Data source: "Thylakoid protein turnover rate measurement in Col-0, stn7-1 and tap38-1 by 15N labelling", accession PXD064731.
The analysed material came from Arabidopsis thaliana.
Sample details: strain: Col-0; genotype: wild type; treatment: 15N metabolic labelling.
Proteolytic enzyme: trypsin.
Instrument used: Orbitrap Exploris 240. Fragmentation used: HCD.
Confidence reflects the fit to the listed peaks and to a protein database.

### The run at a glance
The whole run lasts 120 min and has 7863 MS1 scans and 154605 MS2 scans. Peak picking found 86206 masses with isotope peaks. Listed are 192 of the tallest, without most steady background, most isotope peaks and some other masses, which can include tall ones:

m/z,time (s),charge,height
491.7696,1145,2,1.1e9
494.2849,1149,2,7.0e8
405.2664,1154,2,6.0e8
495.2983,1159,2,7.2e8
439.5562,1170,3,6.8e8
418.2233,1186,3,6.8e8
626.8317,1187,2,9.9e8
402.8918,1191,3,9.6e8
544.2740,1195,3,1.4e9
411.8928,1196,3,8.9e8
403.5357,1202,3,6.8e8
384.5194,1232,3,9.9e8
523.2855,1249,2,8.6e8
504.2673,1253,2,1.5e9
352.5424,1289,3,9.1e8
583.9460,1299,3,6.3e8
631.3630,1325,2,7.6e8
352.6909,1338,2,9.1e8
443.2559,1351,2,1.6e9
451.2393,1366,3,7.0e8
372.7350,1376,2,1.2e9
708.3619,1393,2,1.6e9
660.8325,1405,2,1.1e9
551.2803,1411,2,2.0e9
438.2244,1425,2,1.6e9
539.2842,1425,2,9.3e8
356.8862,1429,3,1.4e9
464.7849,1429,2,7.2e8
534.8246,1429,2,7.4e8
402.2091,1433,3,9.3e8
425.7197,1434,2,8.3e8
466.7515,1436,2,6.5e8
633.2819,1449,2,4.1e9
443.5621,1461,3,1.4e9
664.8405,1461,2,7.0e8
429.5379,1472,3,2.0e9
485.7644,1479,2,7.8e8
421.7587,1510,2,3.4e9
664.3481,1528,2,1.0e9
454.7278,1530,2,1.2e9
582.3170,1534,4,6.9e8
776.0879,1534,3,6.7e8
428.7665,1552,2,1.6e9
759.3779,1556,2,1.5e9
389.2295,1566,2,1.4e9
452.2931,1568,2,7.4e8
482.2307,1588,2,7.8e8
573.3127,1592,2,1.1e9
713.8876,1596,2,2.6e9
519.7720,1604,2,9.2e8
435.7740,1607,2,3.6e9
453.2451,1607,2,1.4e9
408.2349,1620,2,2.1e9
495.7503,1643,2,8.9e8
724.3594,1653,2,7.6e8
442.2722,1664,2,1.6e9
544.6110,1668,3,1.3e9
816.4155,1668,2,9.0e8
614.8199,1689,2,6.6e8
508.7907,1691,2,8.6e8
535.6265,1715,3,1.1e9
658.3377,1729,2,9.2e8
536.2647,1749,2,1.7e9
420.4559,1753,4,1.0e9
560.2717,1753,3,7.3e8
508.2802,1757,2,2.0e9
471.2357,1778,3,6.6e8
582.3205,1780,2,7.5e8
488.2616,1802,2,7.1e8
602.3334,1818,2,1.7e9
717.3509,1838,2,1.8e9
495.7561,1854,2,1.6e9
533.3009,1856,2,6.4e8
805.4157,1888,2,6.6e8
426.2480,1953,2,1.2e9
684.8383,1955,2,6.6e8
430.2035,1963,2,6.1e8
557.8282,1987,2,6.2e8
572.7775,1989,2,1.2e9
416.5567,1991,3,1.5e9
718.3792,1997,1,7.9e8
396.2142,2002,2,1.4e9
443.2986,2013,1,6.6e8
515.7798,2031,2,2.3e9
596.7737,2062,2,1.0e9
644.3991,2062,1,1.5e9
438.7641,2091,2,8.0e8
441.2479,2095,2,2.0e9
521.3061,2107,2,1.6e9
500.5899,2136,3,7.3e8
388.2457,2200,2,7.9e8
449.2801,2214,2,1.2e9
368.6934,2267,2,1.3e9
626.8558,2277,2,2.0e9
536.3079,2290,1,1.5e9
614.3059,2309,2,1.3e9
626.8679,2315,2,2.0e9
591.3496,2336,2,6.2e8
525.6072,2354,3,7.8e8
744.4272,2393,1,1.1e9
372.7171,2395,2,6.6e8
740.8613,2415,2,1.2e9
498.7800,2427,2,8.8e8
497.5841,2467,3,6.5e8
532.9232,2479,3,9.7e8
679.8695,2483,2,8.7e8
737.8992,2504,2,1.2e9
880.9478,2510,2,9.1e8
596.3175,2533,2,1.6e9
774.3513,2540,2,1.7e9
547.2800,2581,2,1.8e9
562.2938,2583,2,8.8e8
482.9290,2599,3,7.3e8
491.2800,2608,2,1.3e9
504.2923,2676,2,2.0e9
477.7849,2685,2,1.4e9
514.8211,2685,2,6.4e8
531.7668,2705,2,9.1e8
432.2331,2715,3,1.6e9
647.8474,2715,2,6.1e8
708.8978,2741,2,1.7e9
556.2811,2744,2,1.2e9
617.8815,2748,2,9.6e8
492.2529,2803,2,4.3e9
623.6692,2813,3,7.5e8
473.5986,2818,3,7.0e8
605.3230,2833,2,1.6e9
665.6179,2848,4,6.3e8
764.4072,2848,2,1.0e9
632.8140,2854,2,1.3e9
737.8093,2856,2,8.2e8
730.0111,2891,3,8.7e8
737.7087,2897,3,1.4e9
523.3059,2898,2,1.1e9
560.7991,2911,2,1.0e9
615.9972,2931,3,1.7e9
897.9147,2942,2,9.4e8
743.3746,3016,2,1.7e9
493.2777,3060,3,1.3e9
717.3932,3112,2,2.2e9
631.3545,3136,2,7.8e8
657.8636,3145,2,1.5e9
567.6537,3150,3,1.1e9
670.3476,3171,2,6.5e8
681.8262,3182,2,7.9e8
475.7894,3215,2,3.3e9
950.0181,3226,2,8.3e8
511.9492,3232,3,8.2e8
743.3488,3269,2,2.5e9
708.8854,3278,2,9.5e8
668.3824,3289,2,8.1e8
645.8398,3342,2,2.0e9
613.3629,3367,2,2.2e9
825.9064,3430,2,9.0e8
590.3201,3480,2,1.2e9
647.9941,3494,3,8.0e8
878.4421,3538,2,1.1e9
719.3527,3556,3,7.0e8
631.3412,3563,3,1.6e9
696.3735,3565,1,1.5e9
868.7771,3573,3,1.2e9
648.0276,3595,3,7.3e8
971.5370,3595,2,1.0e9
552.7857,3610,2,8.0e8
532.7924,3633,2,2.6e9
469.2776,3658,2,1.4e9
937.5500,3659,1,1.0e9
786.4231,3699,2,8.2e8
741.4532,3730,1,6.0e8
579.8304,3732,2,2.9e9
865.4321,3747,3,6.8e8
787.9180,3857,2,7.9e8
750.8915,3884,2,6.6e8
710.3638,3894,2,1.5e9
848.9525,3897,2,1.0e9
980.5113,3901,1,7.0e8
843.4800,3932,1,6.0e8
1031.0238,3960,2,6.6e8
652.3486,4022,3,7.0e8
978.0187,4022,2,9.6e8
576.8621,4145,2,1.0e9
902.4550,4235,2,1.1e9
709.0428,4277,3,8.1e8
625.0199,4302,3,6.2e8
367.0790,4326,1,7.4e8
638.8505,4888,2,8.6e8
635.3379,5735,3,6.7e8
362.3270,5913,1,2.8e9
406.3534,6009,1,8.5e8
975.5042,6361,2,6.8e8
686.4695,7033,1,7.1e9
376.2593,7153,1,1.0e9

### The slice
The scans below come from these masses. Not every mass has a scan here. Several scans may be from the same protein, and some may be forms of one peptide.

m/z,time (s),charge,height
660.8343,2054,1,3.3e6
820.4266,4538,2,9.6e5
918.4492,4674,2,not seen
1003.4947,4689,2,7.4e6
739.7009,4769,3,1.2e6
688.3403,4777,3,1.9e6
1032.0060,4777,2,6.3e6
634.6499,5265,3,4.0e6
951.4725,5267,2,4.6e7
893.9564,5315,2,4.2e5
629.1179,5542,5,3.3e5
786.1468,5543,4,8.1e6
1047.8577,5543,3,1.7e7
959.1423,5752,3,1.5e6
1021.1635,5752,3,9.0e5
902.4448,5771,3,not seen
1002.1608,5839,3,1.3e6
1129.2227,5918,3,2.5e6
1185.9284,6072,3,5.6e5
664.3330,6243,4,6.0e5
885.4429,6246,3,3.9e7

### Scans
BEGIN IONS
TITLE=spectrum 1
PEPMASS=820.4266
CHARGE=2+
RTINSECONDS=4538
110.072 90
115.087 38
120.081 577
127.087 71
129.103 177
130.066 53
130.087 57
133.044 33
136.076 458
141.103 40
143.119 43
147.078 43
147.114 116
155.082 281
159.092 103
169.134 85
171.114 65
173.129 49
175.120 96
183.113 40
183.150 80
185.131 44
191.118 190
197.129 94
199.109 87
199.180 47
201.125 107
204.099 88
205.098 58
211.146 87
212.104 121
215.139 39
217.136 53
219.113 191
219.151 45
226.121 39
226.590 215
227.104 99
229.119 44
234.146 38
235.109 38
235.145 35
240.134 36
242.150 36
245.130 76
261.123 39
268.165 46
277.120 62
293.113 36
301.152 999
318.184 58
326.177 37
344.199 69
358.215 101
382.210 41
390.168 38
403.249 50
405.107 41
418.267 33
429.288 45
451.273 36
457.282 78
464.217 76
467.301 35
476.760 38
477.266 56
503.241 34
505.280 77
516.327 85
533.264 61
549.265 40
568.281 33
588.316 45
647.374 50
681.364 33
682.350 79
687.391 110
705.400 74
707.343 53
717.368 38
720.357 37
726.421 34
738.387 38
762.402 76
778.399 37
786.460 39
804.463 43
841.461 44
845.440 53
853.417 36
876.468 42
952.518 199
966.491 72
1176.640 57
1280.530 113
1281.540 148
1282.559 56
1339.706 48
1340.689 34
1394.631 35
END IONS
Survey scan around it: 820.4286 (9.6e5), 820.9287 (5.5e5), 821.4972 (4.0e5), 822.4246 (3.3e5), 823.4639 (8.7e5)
Interpretation: IGGGPLGEGLDPLYPGGA (secure)
Fragment annotation: 301.152 -> y4, 136.076 -> Imm-Y, 212.104 -> int(GGP), 204.099 -> y3, 464.217 -> y5, 966.491 -> b11, 171.114 -> b2, 1176.640 -> b13, 1339.706 -> b14, 268.165 -> int(GPL), 143.119 -> a2, 147.078 -> y2, 382.210 -> b5, 738.387 -> b9, 720.357 -> b9-H2O, 681.364 -> b8

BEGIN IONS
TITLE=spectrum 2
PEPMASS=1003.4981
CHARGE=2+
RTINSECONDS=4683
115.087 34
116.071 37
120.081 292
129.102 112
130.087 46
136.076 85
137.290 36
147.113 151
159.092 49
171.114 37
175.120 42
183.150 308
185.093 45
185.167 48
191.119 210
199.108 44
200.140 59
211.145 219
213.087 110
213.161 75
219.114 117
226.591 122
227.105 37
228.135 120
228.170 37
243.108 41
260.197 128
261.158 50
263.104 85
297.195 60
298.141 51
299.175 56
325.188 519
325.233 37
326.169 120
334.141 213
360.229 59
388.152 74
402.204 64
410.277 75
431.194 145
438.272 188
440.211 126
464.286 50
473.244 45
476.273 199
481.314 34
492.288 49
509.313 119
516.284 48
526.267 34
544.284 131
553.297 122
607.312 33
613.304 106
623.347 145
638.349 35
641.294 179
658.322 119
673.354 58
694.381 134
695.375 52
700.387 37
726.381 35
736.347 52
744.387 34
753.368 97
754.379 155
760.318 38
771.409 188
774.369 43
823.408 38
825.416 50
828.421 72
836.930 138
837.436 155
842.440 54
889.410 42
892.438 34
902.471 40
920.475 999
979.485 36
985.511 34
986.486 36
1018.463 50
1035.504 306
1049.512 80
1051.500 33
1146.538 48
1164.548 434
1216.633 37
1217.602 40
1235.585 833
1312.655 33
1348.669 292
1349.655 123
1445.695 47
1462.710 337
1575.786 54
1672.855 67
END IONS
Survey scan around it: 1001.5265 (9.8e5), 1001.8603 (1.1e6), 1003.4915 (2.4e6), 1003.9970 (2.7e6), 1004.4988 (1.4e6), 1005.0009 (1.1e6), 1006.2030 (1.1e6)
Interpretation: AFDPLNLAEDPEAFSELK (secure)
Fragment annotation: 920.475 -> y8, 1235.585 -> y11, 325.188 -> int(PLN), 1164.548 -> y10, 1462.710 -> y13, 183.150 -> int(PL-CO), 1035.504 -> y9, 1348.669 -> y12, 120.081 -> Imm-F, 211.145 -> int(PL), 334.141 -> b3, 191.119 -> a2, 476.273 -> y4, 771.409 -> b7, 438.272 -> int(PLNL), 641.294 -> b6-NH3, 754.379 -> b7-NH3, 837.436 -> y15^2+i, 147.113 -> y1, 431.194 -> b4, 623.347 -> y5, 836.930 -> y15^2, 694.381 -> y6, 544.284 -> b5, 260.197 -> y2, 228.135 -> int(LN), 509.313 -> int(PLNLA), 658.322 -> b6, 219.114 -> b2, 129.102 -> y1-H2O, 213.087 -> int(DP), 263.104 -> int(FD), 828.421 -> y15-NH3^2, 1672.855 -> y15, 200.140 -> int(LN-CO), 299.175 -> int(NLA), 842.440 -> b8, 1575.786 -> y14, 298.141 -> int(PEA), 825.416 -> b8-NH3, 1146.538 -> y10-H2O, 516.284 -> a5, 1445.695 -> y13-NH3, 130.087 -> y1-NH3, 185.093 -> int(DP-CO), 473.244 -> int(FDPL), 199.108 -> int(PE-CO), 902.471 -> y8-H2O, 227.105 -> int(PE), 638.349 -> int(PLNLAE), 526.267 -> b5-H2O

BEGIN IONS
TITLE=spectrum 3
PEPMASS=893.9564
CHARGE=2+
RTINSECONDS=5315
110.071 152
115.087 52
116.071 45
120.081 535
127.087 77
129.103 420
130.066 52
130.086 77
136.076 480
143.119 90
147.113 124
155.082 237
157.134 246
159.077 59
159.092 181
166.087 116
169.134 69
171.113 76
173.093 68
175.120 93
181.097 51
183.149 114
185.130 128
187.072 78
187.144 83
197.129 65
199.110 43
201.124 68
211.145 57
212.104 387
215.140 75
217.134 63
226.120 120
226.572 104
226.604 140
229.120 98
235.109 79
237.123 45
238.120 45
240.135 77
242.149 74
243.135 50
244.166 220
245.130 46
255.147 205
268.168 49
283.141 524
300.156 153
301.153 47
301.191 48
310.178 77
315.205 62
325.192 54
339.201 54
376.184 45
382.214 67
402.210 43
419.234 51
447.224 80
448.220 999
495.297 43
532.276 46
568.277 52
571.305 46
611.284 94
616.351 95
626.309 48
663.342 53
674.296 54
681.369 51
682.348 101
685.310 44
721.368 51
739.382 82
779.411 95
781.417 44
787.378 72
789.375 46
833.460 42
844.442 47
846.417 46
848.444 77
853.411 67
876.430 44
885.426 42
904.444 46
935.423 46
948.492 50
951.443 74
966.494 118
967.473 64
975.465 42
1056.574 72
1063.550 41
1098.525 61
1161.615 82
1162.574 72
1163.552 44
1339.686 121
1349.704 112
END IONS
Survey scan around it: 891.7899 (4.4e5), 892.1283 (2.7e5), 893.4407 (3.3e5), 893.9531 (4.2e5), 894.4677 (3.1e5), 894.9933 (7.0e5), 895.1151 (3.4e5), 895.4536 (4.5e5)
Against scan 1, the neutral mass is about 147.06 Da heavier. Shared peaks include scan 1's b2, b5, b8, b11 and b14. Moved by the same mass: scan 1's y4 to 448.220 (y5 here), y5 to 611.284 (y6 here).
Interpretation: IGGGPLGEGLDPLYPGGAF (secure)
Fragment annotation: 448.220 -> y5, 120.081 -> Imm-F, 283.141 -> int(PGGA), 136.076 -> Imm-Y, 212.104 -> int(GGP), 300.156 -> int(LGE), 1339.686 -> b14, 966.494 -> b11, 166.087 -> y1, 611.284 -> y6, 143.119 -> a2, 171.113 -> b2, 382.214 -> b5, 663.342 -> b8-H2O, 681.369 -> b8, 948.492 -> b11-H2O, 268.168 -> int(GPL), 237.123 -> y2, 495.297 -> b6, 833.460 -> b10-H2O, 885.426 -> p-NH3^2, 1063.550 -> b12

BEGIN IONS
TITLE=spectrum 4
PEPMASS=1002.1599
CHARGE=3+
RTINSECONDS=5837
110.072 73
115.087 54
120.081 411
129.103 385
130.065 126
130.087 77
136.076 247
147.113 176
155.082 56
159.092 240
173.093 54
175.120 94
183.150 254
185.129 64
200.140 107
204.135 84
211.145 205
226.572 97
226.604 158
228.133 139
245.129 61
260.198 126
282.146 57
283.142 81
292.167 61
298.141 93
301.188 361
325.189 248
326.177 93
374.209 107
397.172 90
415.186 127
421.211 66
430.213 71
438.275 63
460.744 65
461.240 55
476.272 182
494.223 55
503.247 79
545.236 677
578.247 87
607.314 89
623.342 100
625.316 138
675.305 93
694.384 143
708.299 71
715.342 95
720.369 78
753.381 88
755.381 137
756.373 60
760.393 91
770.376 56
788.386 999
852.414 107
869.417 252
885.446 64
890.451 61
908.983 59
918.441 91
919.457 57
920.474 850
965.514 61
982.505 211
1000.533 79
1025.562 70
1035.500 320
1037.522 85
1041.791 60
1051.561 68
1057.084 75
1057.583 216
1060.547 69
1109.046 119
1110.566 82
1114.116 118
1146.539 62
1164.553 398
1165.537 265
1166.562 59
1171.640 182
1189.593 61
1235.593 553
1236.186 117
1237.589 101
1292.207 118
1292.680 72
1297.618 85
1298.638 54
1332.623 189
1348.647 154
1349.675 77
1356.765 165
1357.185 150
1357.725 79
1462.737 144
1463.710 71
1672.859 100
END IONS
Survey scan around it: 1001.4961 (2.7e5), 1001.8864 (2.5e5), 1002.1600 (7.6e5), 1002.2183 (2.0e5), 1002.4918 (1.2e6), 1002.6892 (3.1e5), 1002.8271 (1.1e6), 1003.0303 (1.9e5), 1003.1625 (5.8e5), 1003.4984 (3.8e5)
Compared with scan 2, the neutral mass is about 998.48 Da heavier. Recurring here: that scan's y6, y8, y9, y10, y11, y12, y13 and y15. Shifted by that mass: scan 2's b3 to 1332.623 (b13 here).
Interpretation: EGLDPLYPGGAFDPLNLAEDPEAFSELK (secure)
Fragment annotation: 788.386 -> b7, 920.474 -> y8, 545.236 -> int(PGGAFD), 1235.593 -> y11, 120.081 -> Imm-F, 1164.553 -> y10, 129.103 -> y1-H2O, 1035.500 -> y9, 183.150 -> int(PL-CO), 325.189 -> int(PLN), 136.076 -> Imm-Y, 211.145 -> int(PL), 1332.623 -> b13, 476.272 -> y4, 147.113 -> y1, 1348.647 -> y12, 1462.737 -> y13, 694.384 -> y6, 625.316 -> b6, 415.186 -> b4, 260.198 -> y2, 1109.046 -> y21^2, 374.209 -> int(PLY), 623.342 -> y5, 1672.859 -> y15, 298.141 -> int(PEA), 760.393 -> a7, 397.172 -> b4-H2O, 607.314 -> b6-H2O, 283.142 -> int(PGGA), 130.087 -> y1-NH3, 430.213 -> int(PGGAF), 460.744 -> y8^2, 185.129 -> int(LA), 885.446 -> b8, 438.275 -> int(PLNL), 1146.539 -> y10-H2O, 282.146 -> b3-H2O, 155.082 -> int(PG), 770.376 -> b7-H2O, 494.223 -> b5-H2O

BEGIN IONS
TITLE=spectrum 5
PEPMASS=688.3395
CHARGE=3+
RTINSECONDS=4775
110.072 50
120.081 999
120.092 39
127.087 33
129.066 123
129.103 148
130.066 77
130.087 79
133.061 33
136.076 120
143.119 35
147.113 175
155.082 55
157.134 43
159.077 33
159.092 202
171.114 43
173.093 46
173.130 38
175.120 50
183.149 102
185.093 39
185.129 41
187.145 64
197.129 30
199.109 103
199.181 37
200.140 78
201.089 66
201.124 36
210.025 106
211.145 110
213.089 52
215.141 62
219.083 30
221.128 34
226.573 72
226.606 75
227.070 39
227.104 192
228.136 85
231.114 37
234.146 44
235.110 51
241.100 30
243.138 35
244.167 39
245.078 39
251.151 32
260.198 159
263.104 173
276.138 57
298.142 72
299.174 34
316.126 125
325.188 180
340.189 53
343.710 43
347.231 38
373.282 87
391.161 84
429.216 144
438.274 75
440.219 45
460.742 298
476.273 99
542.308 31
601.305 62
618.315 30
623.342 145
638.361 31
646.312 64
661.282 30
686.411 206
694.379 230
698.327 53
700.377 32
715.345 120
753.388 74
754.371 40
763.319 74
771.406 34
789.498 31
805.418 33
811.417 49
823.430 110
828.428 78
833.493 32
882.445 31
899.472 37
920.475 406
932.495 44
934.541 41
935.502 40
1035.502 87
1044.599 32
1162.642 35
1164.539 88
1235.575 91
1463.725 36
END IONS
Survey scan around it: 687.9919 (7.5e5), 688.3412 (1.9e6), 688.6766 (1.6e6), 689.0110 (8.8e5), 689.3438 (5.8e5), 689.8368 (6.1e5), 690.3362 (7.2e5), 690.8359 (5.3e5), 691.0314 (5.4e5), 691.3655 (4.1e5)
Compared with scan 2, this peptide measures about 57.02 Da heavier. The peaks in common include scan 2's y2, y4, y5, y6, y8, y9, y10 and y11. Moved by the same mass: scan 2's b3 to 391.161 (b4 here), b5 to 601.305 (b6 here), b6 to 715.345 (b7 here), b7 to 828.428 (b8 here), b8 to 899.472 (b9 here).
Interpretation: GAFDPLNLAEDPEAFSELK (secure)
Fragment annotation: 120.081 -> Imm-F, 920.475 -> y8, 460.742 -> y8^2, 694.379 -> y6, 227.104 -> int(PE), 325.188 -> int(PLN), 147.113 -> y1, 263.104 -> int(FD), 260.198 -> y2, 129.103 -> y1-H2O, 623.342 -> y5, 129.066 -> b2, 715.345 -> b7, 823.430 -> y7, 211.145 -> int(PL), 199.109 -> int(PE-CO), 183.149 -> int(PL-CO), 476.273 -> y4, 1235.575 -> y11, 1164.539 -> y10, 1035.502 -> y9, 228.136 -> int(LN), 391.161 -> b4, 130.087 -> y1-NH3, 200.140 -> int(LN-CO), 828.428 -> b8, 438.274 -> int(PLNL), 298.142 -> int(PEA), 201.089 -> int(AE), 601.305 -> b6, 276.138 -> b3, 213.089 -> int(DP), 235.110 -> int(FS), 173.093 -> int(AE-CO), 440.219 -> int(DPLN), 157.134 -> int(LA-CO), 185.129 -> int(LA), 185.093 -> int(DP-CO), 245.078 -> int(ED), 899.472 -> b9, 299.174 -> int(NLA), 805.418 -> y7-H2O, 882.445 -> b9-NH3, 661.282 -> int(PEAFSE)

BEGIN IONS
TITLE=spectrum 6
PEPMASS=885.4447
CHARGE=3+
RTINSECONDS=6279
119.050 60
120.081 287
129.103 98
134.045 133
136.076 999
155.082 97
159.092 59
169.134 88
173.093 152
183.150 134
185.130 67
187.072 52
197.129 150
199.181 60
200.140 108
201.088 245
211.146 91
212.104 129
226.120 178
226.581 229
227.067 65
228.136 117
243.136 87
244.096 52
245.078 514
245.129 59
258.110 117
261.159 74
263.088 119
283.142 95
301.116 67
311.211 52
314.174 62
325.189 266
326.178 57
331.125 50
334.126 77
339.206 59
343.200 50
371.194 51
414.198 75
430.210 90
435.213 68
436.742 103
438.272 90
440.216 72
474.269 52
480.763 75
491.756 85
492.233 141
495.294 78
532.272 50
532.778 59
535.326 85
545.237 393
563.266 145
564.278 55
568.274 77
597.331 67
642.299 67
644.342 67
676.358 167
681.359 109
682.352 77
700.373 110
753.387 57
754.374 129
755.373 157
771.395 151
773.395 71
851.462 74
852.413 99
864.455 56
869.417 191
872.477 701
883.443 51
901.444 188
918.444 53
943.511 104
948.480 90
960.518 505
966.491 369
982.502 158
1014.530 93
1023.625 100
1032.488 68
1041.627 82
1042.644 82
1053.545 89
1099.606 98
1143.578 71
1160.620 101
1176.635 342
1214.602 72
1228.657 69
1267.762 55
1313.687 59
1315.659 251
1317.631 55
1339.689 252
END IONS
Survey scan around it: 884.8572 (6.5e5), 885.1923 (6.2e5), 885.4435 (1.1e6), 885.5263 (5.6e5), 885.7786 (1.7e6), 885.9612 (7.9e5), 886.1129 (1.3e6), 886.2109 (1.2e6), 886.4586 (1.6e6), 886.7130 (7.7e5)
Relative to scan 3, this peptide measures about 867.41 Da heavier. Shared peaks include that scan's b6, b8, b11 and b14.
Interpretation: IGGGPLGEGLDPLYPGGAFDPLNLAED (probable)
Fragment annotation: 136.076 -> Imm-Y, 245.078 -> y2-H2O, 545.237 -> int(PGGAFD), 966.491 -> b11, 1176.635 -> b13, 120.081 -> Imm-F, 325.189 -> int(PLN), 1339.689 -> b14, 771.395 -> y7, 134.045 -> y1, 212.104 -> int(GGP), 263.088 -> y2, 228.136 -> b3, 681.359 -> b8, 200.140 -> a3, 283.142 -> int(PGGA), 948.480 -> b11-H2O, 430.210 -> int(PGGAF), 438.272 -> int(PLNL), 495.294 -> b6, 334.126 -> y3, 851.462 -> b10, 440.216 -> int(DPLN), 314.174 -> int(LAE), 753.387 -> y7-H2O, 244.096 -> int(GEG)

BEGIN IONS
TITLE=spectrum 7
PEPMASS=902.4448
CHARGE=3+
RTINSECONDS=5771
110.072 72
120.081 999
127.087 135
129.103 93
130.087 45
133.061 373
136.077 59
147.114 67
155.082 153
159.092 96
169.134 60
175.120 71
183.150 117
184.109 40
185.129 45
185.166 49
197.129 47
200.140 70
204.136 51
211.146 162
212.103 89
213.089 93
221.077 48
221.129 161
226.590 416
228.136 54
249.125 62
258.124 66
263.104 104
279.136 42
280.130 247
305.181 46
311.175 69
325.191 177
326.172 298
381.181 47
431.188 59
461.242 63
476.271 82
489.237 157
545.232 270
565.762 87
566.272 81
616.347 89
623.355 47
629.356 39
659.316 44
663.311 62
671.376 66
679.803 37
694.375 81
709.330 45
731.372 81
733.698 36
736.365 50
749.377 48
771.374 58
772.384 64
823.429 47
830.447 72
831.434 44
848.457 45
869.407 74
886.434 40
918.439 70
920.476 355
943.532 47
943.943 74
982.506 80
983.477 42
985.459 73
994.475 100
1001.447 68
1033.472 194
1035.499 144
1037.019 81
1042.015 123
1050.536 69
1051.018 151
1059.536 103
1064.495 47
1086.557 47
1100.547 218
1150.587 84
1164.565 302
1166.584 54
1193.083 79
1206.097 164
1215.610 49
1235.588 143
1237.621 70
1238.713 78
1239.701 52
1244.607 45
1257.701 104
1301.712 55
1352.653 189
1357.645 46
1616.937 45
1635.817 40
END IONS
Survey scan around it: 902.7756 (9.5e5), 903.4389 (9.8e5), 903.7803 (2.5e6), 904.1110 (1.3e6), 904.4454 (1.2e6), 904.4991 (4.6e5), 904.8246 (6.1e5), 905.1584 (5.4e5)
Compared with scan 4, the neutral mass is about 299.15 Da lighter. Recurring here: scan 4's y1, y4, y6, y8, y9, y10 and y11. Moved by the same mass: that scan's b6 to 326.172 (b3 here), b7 to 489.237 (b4 here), b13 to 1033.472 (b10 here).
Interpretation: DPLYPGGAFDPLNLAEDPEAFSELK (secure)
Fragment annotation: 120.081 -> Imm-F, 920.476 -> y8, 1164.565 -> y10, 326.172 -> b3, 1100.547 -> y21-NH3^2, 1033.472 -> b10, 325.191 -> int(PLN), 489.237 -> b4, 1035.499 -> y9, 1235.588 -> y11, 994.475 -> y18-H2O^2, 129.103 -> y1-H2O, 213.089 -> b2, 212.103 -> int(PGG), 476.271 -> y4, 694.375 -> y6, 918.439 -> b9, 147.114 -> y1, 461.242 -> a4, 136.077 -> Imm-Y, 771.374 -> b8, 823.429 -> y7, 1357.645 -> b13, 130.087 -> y1-NH3

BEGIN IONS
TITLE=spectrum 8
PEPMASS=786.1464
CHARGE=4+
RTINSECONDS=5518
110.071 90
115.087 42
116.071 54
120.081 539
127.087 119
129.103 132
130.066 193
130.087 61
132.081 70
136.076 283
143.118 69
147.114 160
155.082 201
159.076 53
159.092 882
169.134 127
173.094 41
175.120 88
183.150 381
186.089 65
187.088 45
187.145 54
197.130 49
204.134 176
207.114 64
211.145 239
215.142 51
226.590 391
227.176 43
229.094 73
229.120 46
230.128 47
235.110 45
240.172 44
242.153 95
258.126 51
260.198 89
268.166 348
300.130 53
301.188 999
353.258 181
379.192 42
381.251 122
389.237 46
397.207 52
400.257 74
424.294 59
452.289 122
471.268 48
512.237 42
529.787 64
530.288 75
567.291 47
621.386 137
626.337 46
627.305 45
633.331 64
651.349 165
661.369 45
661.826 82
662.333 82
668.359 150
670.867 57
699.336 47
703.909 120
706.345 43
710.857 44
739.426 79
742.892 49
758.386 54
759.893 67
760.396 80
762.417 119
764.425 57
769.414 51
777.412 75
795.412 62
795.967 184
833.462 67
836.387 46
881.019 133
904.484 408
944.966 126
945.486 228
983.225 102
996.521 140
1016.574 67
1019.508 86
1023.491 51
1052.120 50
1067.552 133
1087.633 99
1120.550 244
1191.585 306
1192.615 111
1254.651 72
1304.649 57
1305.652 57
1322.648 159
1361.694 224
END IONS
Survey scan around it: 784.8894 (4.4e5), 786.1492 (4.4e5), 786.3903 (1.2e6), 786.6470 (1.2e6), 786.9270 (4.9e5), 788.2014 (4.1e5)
Interpretation: GPIENLFDHIADPVANNAWAYATNFVPGK (secure)
Fragment annotation: 301.188 -> y3, 159.092 -> Imm-W, 120.081 -> Imm-F, 183.150 -> int(PI-CO), 268.166 -> b3, 136.076 -> Imm-Y, 211.145 -> int(PI), 155.082 -> b2, 204.134 -> y2, 147.114 -> y1, 1322.648 -> b12, 996.521 -> y9, 1067.552 -> y10, 129.103 -> y1-H2O, 169.134 -> int(PV-CO), 944.966 -> b18^2, 127.087 -> a2, 762.417 -> y7, 110.071 -> Imm-H, 662.333 -> b12^2+i, 661.826 -> b12^2, 760.396 -> b14^2+i, 400.257 -> y4, 229.094 -> int(NN), 833.462 -> y8, 759.893 -> b14^2, 186.089 -> int(AN), 207.114 -> int(AY-CO), 795.412 -> b15^2, 130.087 -> y1-NH3, 1305.652 -> b12-H2O+i, 1304.649 -> b12-H2O, 300.130 -> int(ANN), 397.207 -> b4, 1023.491 -> b9, 258.126 -> int(AW), 197.130 -> int(PV), 567.291 -> int(PVANNA), 230.128 -> int(AW-CO), 235.110 -> int(AY), 661.369 -> y6, 710.857 -> y13-H2O^2, 240.172 -> a3, 173.094 -> int(AT)

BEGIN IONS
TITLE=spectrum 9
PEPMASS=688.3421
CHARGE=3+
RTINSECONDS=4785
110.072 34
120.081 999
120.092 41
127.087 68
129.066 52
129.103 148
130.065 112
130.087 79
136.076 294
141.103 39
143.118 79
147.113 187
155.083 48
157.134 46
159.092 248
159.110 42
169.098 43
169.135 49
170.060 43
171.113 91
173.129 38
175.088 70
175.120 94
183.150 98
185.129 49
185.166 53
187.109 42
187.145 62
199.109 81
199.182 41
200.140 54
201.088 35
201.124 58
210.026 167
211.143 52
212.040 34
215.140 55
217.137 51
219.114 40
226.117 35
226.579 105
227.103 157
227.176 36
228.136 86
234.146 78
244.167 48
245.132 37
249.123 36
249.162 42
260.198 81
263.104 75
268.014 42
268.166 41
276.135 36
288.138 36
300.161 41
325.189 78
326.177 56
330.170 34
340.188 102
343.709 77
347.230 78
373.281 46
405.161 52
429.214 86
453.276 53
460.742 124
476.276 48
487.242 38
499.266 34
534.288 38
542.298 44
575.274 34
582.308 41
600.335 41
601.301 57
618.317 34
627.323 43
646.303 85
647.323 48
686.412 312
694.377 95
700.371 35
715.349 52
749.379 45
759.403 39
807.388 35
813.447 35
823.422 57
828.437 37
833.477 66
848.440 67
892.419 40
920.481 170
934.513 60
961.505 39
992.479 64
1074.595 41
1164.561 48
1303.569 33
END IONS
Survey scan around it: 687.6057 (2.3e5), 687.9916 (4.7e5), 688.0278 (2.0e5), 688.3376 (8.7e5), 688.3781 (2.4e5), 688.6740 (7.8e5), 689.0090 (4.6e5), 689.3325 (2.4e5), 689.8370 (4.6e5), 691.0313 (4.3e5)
The same precursor as scan 5 and at about the same time. Shared peaks include scan 5's y1, y2, y4, y6, y7, y8, y8^2 and y10.
Interpretation: GAFDPLNLAEDPEAFSELK (secure)
Fragment annotation: 120.081 -> Imm-F, 147.113 -> y1, 920.481 -> y8, 129.103 -> y1-H2O, 460.742 -> y8^2, 694.377 -> y6, 260.198 -> y2, 130.087 -> y1-NH3, 325.189 -> int(PLN), 823.422 -> y7, 601.301 -> b6, 715.349 -> b7, 129.066 -> b2, 476.276 -> y4, 1164.561 -> y10, 828.437 -> b8, 276.135 -> b3, 330.170 -> int(SEL)

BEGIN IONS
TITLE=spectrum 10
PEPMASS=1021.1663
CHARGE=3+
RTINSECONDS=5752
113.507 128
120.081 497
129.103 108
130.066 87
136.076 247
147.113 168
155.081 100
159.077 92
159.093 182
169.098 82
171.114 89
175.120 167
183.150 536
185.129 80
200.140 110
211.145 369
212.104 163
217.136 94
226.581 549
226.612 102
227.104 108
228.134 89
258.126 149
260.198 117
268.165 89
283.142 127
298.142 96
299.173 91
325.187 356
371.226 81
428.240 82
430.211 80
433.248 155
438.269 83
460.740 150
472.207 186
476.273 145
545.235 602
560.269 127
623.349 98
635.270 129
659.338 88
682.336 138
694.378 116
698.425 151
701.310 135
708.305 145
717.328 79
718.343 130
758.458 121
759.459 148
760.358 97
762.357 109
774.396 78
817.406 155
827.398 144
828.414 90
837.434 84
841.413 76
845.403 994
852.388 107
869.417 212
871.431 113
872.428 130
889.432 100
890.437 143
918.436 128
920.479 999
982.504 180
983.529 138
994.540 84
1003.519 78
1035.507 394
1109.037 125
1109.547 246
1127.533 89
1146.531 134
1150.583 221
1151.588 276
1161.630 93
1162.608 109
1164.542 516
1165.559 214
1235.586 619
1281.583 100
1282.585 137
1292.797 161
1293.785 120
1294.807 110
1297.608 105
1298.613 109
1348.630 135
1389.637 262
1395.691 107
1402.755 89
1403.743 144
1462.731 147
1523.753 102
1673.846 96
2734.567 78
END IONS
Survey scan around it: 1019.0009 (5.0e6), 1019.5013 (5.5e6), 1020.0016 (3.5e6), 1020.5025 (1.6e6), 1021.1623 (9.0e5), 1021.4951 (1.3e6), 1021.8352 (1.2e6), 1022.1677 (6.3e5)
Against scan 4, this peptide measures about 57.02 Da heavier. Recurring here: scan 4's y6, y8, y8^2, y9, y10, y11, y13 and y21^2. Shifted by that mass: scan 4's b4 to 472.207 (b5 here), b6 to 682.336 (b7 here), b7 to 845.403 (b8 here), b13 to 1389.637 (b14 here).
Interpretation: GEGLDPLYPGGAFDPLNLAEDPEAFSELK (secure)
Fragment annotation: 920.479 -> y8, 845.403 -> b8, 1235.586 -> y11, 545.235 -> int(PGGAFD), 1164.542 -> y10, 120.081 -> Imm-F, 1035.507 -> y9, 325.187 -> int(PLN), 1389.637 -> b14, 136.076 -> Imm-Y, 1109.547 -> b12-H2O, 472.207 -> b5, 147.113 -> y1, 212.104 -> int(PGG), 817.406 -> a8, 460.740 -> y8^2, 1462.731 -> y13, 476.273 -> y4, 827.398 -> b8-H2O, 682.336 -> b7, 1146.531 -> y10-H2O, 283.142 -> int(PGGA), 1109.037 -> y21^2, 260.198 -> y2, 694.378 -> y6, 129.103 -> y1-H2O, 623.349 -> y5, 298.142 -> int(PEA), 159.077 -> a2, 299.173 -> int(NLA), 828.414 -> y15-NH3^2, 1127.533 -> b12, 438.269 -> int(PLNL), 371.226 -> y3-H2O, 430.211 -> int(PGGAF)

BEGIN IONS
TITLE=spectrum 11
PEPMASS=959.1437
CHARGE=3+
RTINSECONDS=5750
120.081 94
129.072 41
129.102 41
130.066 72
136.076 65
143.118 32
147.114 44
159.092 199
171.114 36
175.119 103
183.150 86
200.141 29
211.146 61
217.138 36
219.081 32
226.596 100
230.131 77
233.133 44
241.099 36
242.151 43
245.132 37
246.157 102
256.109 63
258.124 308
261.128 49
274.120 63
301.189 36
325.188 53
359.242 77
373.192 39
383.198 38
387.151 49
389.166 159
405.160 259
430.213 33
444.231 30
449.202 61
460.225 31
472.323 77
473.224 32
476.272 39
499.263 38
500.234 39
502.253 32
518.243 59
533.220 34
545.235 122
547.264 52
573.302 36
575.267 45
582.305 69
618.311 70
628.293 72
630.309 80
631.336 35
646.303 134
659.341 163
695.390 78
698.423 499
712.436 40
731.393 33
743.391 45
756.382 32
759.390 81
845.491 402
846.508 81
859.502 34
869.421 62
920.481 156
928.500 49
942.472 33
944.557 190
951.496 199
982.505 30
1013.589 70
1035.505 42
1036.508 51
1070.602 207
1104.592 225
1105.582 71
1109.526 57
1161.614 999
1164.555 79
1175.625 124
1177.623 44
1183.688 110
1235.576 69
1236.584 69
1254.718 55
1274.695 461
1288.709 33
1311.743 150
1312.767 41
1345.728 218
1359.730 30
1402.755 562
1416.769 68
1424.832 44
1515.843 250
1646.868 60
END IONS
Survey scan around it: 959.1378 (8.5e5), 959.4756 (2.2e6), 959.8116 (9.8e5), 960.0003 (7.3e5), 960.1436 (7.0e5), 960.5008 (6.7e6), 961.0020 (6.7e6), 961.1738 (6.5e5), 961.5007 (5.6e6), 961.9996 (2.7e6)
Against scan 4, the neutral mass is about 129.05 Da lighter. The peaks in common include scan 4's y1, y4, y8, y9, y10 and y11. Moved by the same mass: that scan's b7 to 659.341 (b6 here), b8 to 756.382 (b7 here).
Interpretation: GLDPLYPGGAFDPLNLAEDPEAFSELK (favoured)
Fragment annotation: 659.341 -> b6, 920.481 -> y8, 120.081 -> Imm-F, 1164.555 -> y10, 230.131 -> y4-NH3^2, 1236.584 -> y11+i, 1235.576 -> y11, 136.076 -> Imm-Y, 518.243 -> y9^2, 1036.508 -> y9+i, 147.114 -> y1, 1035.505 -> y9, 129.102 -> y1-H2O, 476.272 -> y4, 383.198 -> b4, 171.114 -> b2, 143.118 -> a2, 756.382 -> b7

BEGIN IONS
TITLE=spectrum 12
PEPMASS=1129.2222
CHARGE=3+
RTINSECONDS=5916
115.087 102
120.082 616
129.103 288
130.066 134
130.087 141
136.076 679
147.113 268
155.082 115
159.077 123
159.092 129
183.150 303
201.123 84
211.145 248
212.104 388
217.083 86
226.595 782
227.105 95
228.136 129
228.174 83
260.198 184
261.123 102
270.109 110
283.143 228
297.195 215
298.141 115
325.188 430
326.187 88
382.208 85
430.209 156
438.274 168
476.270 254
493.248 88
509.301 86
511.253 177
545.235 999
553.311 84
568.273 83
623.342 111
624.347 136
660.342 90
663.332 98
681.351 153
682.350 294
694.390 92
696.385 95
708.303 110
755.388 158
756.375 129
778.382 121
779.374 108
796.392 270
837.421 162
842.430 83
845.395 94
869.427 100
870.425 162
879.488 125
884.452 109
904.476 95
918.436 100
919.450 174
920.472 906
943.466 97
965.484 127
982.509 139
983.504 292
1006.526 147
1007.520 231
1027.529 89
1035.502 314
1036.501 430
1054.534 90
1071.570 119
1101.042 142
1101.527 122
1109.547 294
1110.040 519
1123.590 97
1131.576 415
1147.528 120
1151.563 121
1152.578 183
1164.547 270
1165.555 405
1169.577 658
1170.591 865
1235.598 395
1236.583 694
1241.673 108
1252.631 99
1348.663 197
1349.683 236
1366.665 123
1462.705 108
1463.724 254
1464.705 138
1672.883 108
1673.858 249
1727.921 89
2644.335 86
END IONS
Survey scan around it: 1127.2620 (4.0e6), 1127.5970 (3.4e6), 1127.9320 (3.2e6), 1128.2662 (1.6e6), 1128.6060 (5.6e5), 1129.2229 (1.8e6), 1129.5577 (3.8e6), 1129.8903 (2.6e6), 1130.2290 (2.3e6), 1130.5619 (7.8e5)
Compared with scan 10, the neutral mass is about 324.17 Da heavier. Recurring here: that scan's y4, y5, y6, y8, y9, y10, y11 and y13. Moved by the same mass: that scan's b5 to 796.392 (b9 here), b7 to 1006.526 (b11 here), b8 to 1169.577 (b12 here).
Interpretation: GGPLGEGLDPLYPGGAFDPLNLAEDPEAFSELK (secure)
Fragment annotation: 545.235 -> int(PGGAFD), 920.472 -> y8, 136.076 -> Imm-Y, 1169.577 -> b12, 120.082 -> Imm-F, 325.188 -> b4, 1235.598 -> y11, 212.104 -> b3, 1035.502 -> y9, 129.103 -> y1-H2O, 796.392 -> b9, 1164.547 -> y10, 147.113 -> y1, 476.270 -> y4, 283.143 -> int(PGGA), 297.195 -> a4, 1348.663 -> y12, 260.198 -> y2, 511.253 -> b6, 438.274 -> int(PLNL), 430.209 -> int(PGGAF), 681.351 -> b8, 1006.526 -> b11, 130.087 -> y1-NH3, 1151.563 -> b12-H2O, 778.382 -> b9-H2O, 1147.528 -> y10-NH3, 298.141 -> int(PEA), 623.342 -> y5, 1462.705 -> y13, 694.390 -> y6, 493.248 -> b6-H2O, 382.208 -> b5, 568.273 -> b7

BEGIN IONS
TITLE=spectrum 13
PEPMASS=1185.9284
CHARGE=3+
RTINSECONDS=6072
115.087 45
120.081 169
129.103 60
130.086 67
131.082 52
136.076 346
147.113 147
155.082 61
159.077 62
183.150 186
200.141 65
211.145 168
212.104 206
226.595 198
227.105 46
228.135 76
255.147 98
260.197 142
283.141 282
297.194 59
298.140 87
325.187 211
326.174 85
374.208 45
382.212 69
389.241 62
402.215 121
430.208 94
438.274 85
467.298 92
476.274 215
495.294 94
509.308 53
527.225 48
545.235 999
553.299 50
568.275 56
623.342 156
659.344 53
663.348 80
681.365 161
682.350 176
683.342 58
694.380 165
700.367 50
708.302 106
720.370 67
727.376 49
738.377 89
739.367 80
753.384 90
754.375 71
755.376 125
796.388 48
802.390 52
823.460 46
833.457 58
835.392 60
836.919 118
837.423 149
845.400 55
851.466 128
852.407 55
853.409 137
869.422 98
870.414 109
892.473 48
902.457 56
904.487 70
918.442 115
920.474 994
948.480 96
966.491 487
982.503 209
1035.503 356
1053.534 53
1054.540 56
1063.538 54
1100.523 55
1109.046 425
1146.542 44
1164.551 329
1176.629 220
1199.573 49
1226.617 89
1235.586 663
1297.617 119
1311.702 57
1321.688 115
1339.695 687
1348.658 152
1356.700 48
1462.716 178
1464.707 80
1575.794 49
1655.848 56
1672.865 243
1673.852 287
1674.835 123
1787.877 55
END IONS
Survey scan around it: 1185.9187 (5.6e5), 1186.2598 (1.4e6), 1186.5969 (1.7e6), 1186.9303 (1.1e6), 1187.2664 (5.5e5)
Compared with scan 12, the neutral mass is about 170.12 Da heavier. Recurring here: scan 12's y5, y6, y8, y9, y10, y11, y12 and y13. Shifted by that mass: scan 12's b4 to 495.294 (b6 here), b6 to 681.365 (b8 here), b7 to 738.377 (b9 here), b8 to 851.466 (b10 here), b9 to 966.491 (b11 here).
Interpretation: IGGGPLGEGLDPLYPGGAFDPLNLAEDPEAFSELK (secure)
Fragment annotation: 545.235 -> int(PGGAFD), 920.474 -> y8, 1339.695 -> b14, 1235.586 -> y11, 966.491 -> b11, 1109.046 -> y21^2, 1035.503 -> y9, 136.076 -> Imm-Y, 1164.551 -> y10, 283.141 -> int(PGGA), 1176.629 -> b13, 476.274 -> y4, 325.187 -> int(PLN), 212.104 -> int(GGP), 183.150 -> int(PL-CO), 1462.716 -> y13, 120.081 -> Imm-F, 211.145 -> int(PL), 694.380 -> y6, 681.365 -> b8, 623.342 -> y5, 1348.658 -> y12, 147.113 -> y1, 260.197 -> y2, 851.466 -> b10, 1321.688 -> b14-H2O, 948.480 -> b11-H2O, 495.294 -> b6, 430.208 -> int(PGGAF), 467.298 -> a6, 738.377 -> b9, 298.140 -> int(PEA), 438.274 -> int(PLNL), 326.174 -> int(LDP), 663.348 -> b8-H2O, 228.135 -> b3, 382.212 -> b5, 720.370 -> b9-H2O, 130.086 -> y1-NH3, 200.141 -> a3, 389.241 -> y3, 155.082 -> int(GP), 129.103 -> y1-H2O, 833.457 -> b10-H2O, 1311.702 -> a14, 902.457 -> y8-H2O, 1100.523 -> y21-NH3^2, 1787.877 -> y16, 1063.538 -> b12, 509.308 -> int(PLNLA), 1575.794 -> y14, 227.105 -> int(PE), 374.208 -> int(PLY), 1146.542 -> y10-H2O

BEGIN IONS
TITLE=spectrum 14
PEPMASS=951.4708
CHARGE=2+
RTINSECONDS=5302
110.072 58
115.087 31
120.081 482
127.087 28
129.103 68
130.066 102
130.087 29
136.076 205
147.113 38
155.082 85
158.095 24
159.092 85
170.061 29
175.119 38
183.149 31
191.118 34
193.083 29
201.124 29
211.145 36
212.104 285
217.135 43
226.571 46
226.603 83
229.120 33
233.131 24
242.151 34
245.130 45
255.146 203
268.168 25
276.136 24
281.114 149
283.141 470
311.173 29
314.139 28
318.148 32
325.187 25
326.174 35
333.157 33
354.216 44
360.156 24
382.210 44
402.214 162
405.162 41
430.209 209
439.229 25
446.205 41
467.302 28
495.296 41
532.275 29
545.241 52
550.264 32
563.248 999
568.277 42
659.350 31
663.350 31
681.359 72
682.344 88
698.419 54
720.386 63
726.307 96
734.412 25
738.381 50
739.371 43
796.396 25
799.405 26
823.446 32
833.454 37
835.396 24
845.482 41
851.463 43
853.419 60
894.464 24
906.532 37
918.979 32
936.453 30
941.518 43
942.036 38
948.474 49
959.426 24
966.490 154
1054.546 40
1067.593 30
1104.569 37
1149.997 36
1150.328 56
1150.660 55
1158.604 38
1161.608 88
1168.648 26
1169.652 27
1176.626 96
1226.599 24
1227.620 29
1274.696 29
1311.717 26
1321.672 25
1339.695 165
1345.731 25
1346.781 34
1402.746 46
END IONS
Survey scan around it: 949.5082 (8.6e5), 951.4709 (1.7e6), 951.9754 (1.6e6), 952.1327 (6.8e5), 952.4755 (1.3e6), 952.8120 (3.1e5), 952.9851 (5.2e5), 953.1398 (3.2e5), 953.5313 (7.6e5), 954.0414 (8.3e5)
Against scan 3, this peptide measures about 115.03 Da heavier. Shared peaks include scan 3's b5, b6, b8, b11 and b14. Moved by the same mass: that scan's y1 to 281.114 (y2 here), y5 to 563.248 (y6 here), y6 to 726.307 (y7 here).
Interpretation: IGGGPLGEGLDPLYPGGAFD (probable)
Fragment annotation: 563.248 -> y6, 120.081 -> Imm-F, 283.141 -> int(PGGA), 212.104 -> int(GGP), 430.209 -> int(PGGAF), 136.076 -> Imm-Y, 1339.695 -> b14, 966.490 -> b11, 281.114 -> y2, 726.307 -> y7, 1176.626 -> b13, 155.082 -> int(GP), 681.359 -> b8, 545.241 -> y6-H2O, 738.381 -> b9, 948.474 -> b11-H2O, 382.210 -> b5, 354.216 -> a5, 851.463 -> b10, 495.296 -> b6, 833.454 -> b10-H2O, 211.145 -> int(PL), 326.174 -> int(LDP), 333.157 -> int(GGAF), 229.120 -> int(LD), 318.148 -> int(YPG), 183.149 -> int(PL-CO), 663.350 -> b8-H2O, 936.453 -> y9, 201.124 -> int(LD-CO), 127.087 -> int(GP-CO), 467.302 -> a6, 1321.672 -> b14-H2O, 268.168 -> int(GPL), 325.187 -> int(GGPL), 276.136 -> int(GAF)

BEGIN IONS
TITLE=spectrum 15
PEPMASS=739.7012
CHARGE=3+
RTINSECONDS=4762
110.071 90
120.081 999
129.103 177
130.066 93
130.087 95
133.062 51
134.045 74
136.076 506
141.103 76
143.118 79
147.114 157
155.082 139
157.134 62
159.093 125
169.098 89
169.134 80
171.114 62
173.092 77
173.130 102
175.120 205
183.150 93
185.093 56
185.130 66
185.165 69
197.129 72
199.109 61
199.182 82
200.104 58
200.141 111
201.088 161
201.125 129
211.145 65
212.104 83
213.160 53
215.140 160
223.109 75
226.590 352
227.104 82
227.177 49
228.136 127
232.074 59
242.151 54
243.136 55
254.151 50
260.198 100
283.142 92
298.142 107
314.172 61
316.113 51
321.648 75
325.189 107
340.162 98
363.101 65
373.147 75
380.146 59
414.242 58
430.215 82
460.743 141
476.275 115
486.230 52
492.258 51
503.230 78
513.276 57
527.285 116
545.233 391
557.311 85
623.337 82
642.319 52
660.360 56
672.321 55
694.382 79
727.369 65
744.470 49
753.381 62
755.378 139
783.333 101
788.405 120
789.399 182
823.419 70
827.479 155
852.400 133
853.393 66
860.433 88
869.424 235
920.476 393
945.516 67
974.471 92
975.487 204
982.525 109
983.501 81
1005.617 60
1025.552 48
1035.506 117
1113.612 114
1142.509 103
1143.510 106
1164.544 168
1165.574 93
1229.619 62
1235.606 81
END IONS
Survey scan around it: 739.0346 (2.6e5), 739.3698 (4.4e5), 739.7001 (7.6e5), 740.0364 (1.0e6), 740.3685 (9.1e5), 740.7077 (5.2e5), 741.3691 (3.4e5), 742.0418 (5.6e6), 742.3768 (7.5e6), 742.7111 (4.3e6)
Compared with scan 9, this peptide measures about 154.08 Da heavier. Recurring here: that scan's y1, y2, y4, y6, y7, y8, y8^2 and y10. Shifted by that mass: that scan's b2 to 283.142 (b4 here), b3 to 430.215 (b5 here), b6 to 755.378 (b8 here), b7 to 869.424 (b9 here).
Interpretation: PGGAFDPLNLAEDPEAFSELK (secure)
Fragment annotation: 120.081 -> Imm-F, 920.476 -> y8, 545.233 -> b6, 869.424 -> b9, 129.103 -> y1-H2O, 1164.544 -> y10, 147.114 -> y1, 460.743 -> y8^2, 155.082 -> b2, 755.378 -> b8, 852.400 -> b9-NH3, 788.405 -> y14^2, 1035.506 -> y9, 476.275 -> y4, 298.142 -> int(PEA), 325.189 -> int(PLN), 260.198 -> y2, 130.087 -> y1-NH3, 283.142 -> b4, 212.104 -> b3, 430.215 -> b5, 623.337 -> y5, 694.382 -> y6, 823.419 -> y7, 314.172 -> int(LAE), 316.113 -> int(AED)

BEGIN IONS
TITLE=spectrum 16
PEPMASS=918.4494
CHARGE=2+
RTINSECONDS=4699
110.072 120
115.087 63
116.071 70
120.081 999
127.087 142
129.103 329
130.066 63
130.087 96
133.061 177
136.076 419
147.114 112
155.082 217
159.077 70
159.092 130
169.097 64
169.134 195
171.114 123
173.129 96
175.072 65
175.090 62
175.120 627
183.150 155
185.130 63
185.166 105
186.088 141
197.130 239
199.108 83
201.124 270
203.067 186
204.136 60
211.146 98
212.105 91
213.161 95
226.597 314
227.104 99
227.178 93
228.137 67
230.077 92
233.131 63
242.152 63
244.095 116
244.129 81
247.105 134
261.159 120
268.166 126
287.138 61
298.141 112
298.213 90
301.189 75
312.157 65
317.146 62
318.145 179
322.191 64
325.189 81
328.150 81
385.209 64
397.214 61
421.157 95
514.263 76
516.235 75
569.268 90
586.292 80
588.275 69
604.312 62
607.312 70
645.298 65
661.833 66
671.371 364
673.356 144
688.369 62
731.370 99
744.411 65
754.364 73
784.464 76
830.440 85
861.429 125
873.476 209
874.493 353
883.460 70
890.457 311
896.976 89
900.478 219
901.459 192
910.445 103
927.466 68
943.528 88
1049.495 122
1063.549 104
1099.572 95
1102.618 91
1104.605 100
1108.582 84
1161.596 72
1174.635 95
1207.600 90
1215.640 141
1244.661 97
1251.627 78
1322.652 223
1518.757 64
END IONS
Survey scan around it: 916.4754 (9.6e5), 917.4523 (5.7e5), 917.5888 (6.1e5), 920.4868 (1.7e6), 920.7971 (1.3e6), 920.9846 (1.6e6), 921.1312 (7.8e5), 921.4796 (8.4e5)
Interpretation: GPIENLFDHIADPVANN (uncertain) or GPIENLFDHLADPVANN (uncertain)
The sequence fits with Ile and with Leu.
Fragment annotation under the best match: 120.081 -> Imm-F, 1322.652 -> b12, 155.082 -> b2, 318.145 -> y3, 133.061 -> y1, 127.087 -> a2, 247.105 -> y2, 268.166 -> b3, 110.072 -> Imm-H, 230.077 -> y2-NH3, 1207.600 -> b11, 514.263 -> y5, 607.312 -> b6-NH3, 661.833 -> b12^2, 312.157 -> int(DPV), 322.191 -> int(HIA), 1518.757 -> b14, 604.312 -> b11^2, 397.214 -> b4

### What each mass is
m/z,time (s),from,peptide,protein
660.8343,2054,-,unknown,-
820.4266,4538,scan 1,IGGGPLGEGLDPLYPGGA,LHCB2.4 (or a close relative)
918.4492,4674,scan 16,GPIENLFDHIADPVANN (I or L uncertain),LHCB2.4 (or a close relative)
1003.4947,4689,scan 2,AFDPLNLAEDPEAFSELK,LHCB2.4 (or a close relative)
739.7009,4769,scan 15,PGGAFDPLNLAEDPEAFSELK,LHCB2.4 (or a close relative)
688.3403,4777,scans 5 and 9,GAFDPLNLAEDPEAFSELK,LHCB2.4 (or a close relative)
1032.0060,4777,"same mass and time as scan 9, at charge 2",GAFDPLNLAEDPEAFSELK,LHCB2.4 (or a close relative)
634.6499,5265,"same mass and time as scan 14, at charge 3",IGGGPLGEGLDPLYPGGAFD,LHCB2.4 (or a close relative)
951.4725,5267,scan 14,IGGGPLGEGLDPLYPGGAFD,LHCB2.4 (or a close relative)
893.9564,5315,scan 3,IGGGPLGEGLDPLYPGGAF,LHCB2.4 (or a close relative)
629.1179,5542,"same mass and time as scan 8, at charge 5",GPIENLFDHIADPVANNAWAYATNFVPGK,LHCB2.4
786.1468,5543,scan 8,GPIENLFDHIADPVANNAWAYATNFVPGK,LHCB2.4
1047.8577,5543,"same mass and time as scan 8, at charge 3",GPIENLFDHIADPVANNAWAYATNFVPGK,LHCB2.4
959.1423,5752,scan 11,GLDPLYPGGAFDPLNLAEDPEAFSELK (uncertain),"LHCB2.4 (or a close relative), if the peptide is right"
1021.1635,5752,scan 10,GEGLDPLYPGGAFDPLNLAEDPEAFSELK,LHCB2.4 (or a close relative)
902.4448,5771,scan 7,DPLYPGGAFDPLNLAEDPEAFSELK,LHCB2.4 (or a close relative)
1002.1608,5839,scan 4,EGLDPLYPGGAFDPLNLAEDPEAFSELK,LHCB2.4 (or a close relative)
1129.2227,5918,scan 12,GGPLGEGLDPLYPGGAFDPLNLAEDPEAFSELK,LHCB2.4 (or a close relative)
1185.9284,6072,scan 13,IGGGPLGEGLDPLYPGGAFDPLNLAEDPEAFSELK,LHCB2.4 (or a close relative)
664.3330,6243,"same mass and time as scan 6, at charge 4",IGGGPLGEGLDPLYPGGAFDPLNLAED,LHCB2.4 (or a close relative)
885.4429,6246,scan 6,IGGGPLGEGLDPLYPGGAFDPLNLAED,LHCB2.4 (or a close relative)

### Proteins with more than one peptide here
- Scans 1, 2, 3, 4, 5, 6, 7, 8, 9, 10, 12, 13, 14, 15 and 16: 14 peptides of Chlorophyll a-b binding protein 2.4, chloroplastic (LHCB2.4, Q9XF87). These scans cover residues 177-211 and 238-266 of its 266 residues. 13 of the peptides could also come from a close relative. Scan 11 may belong here too.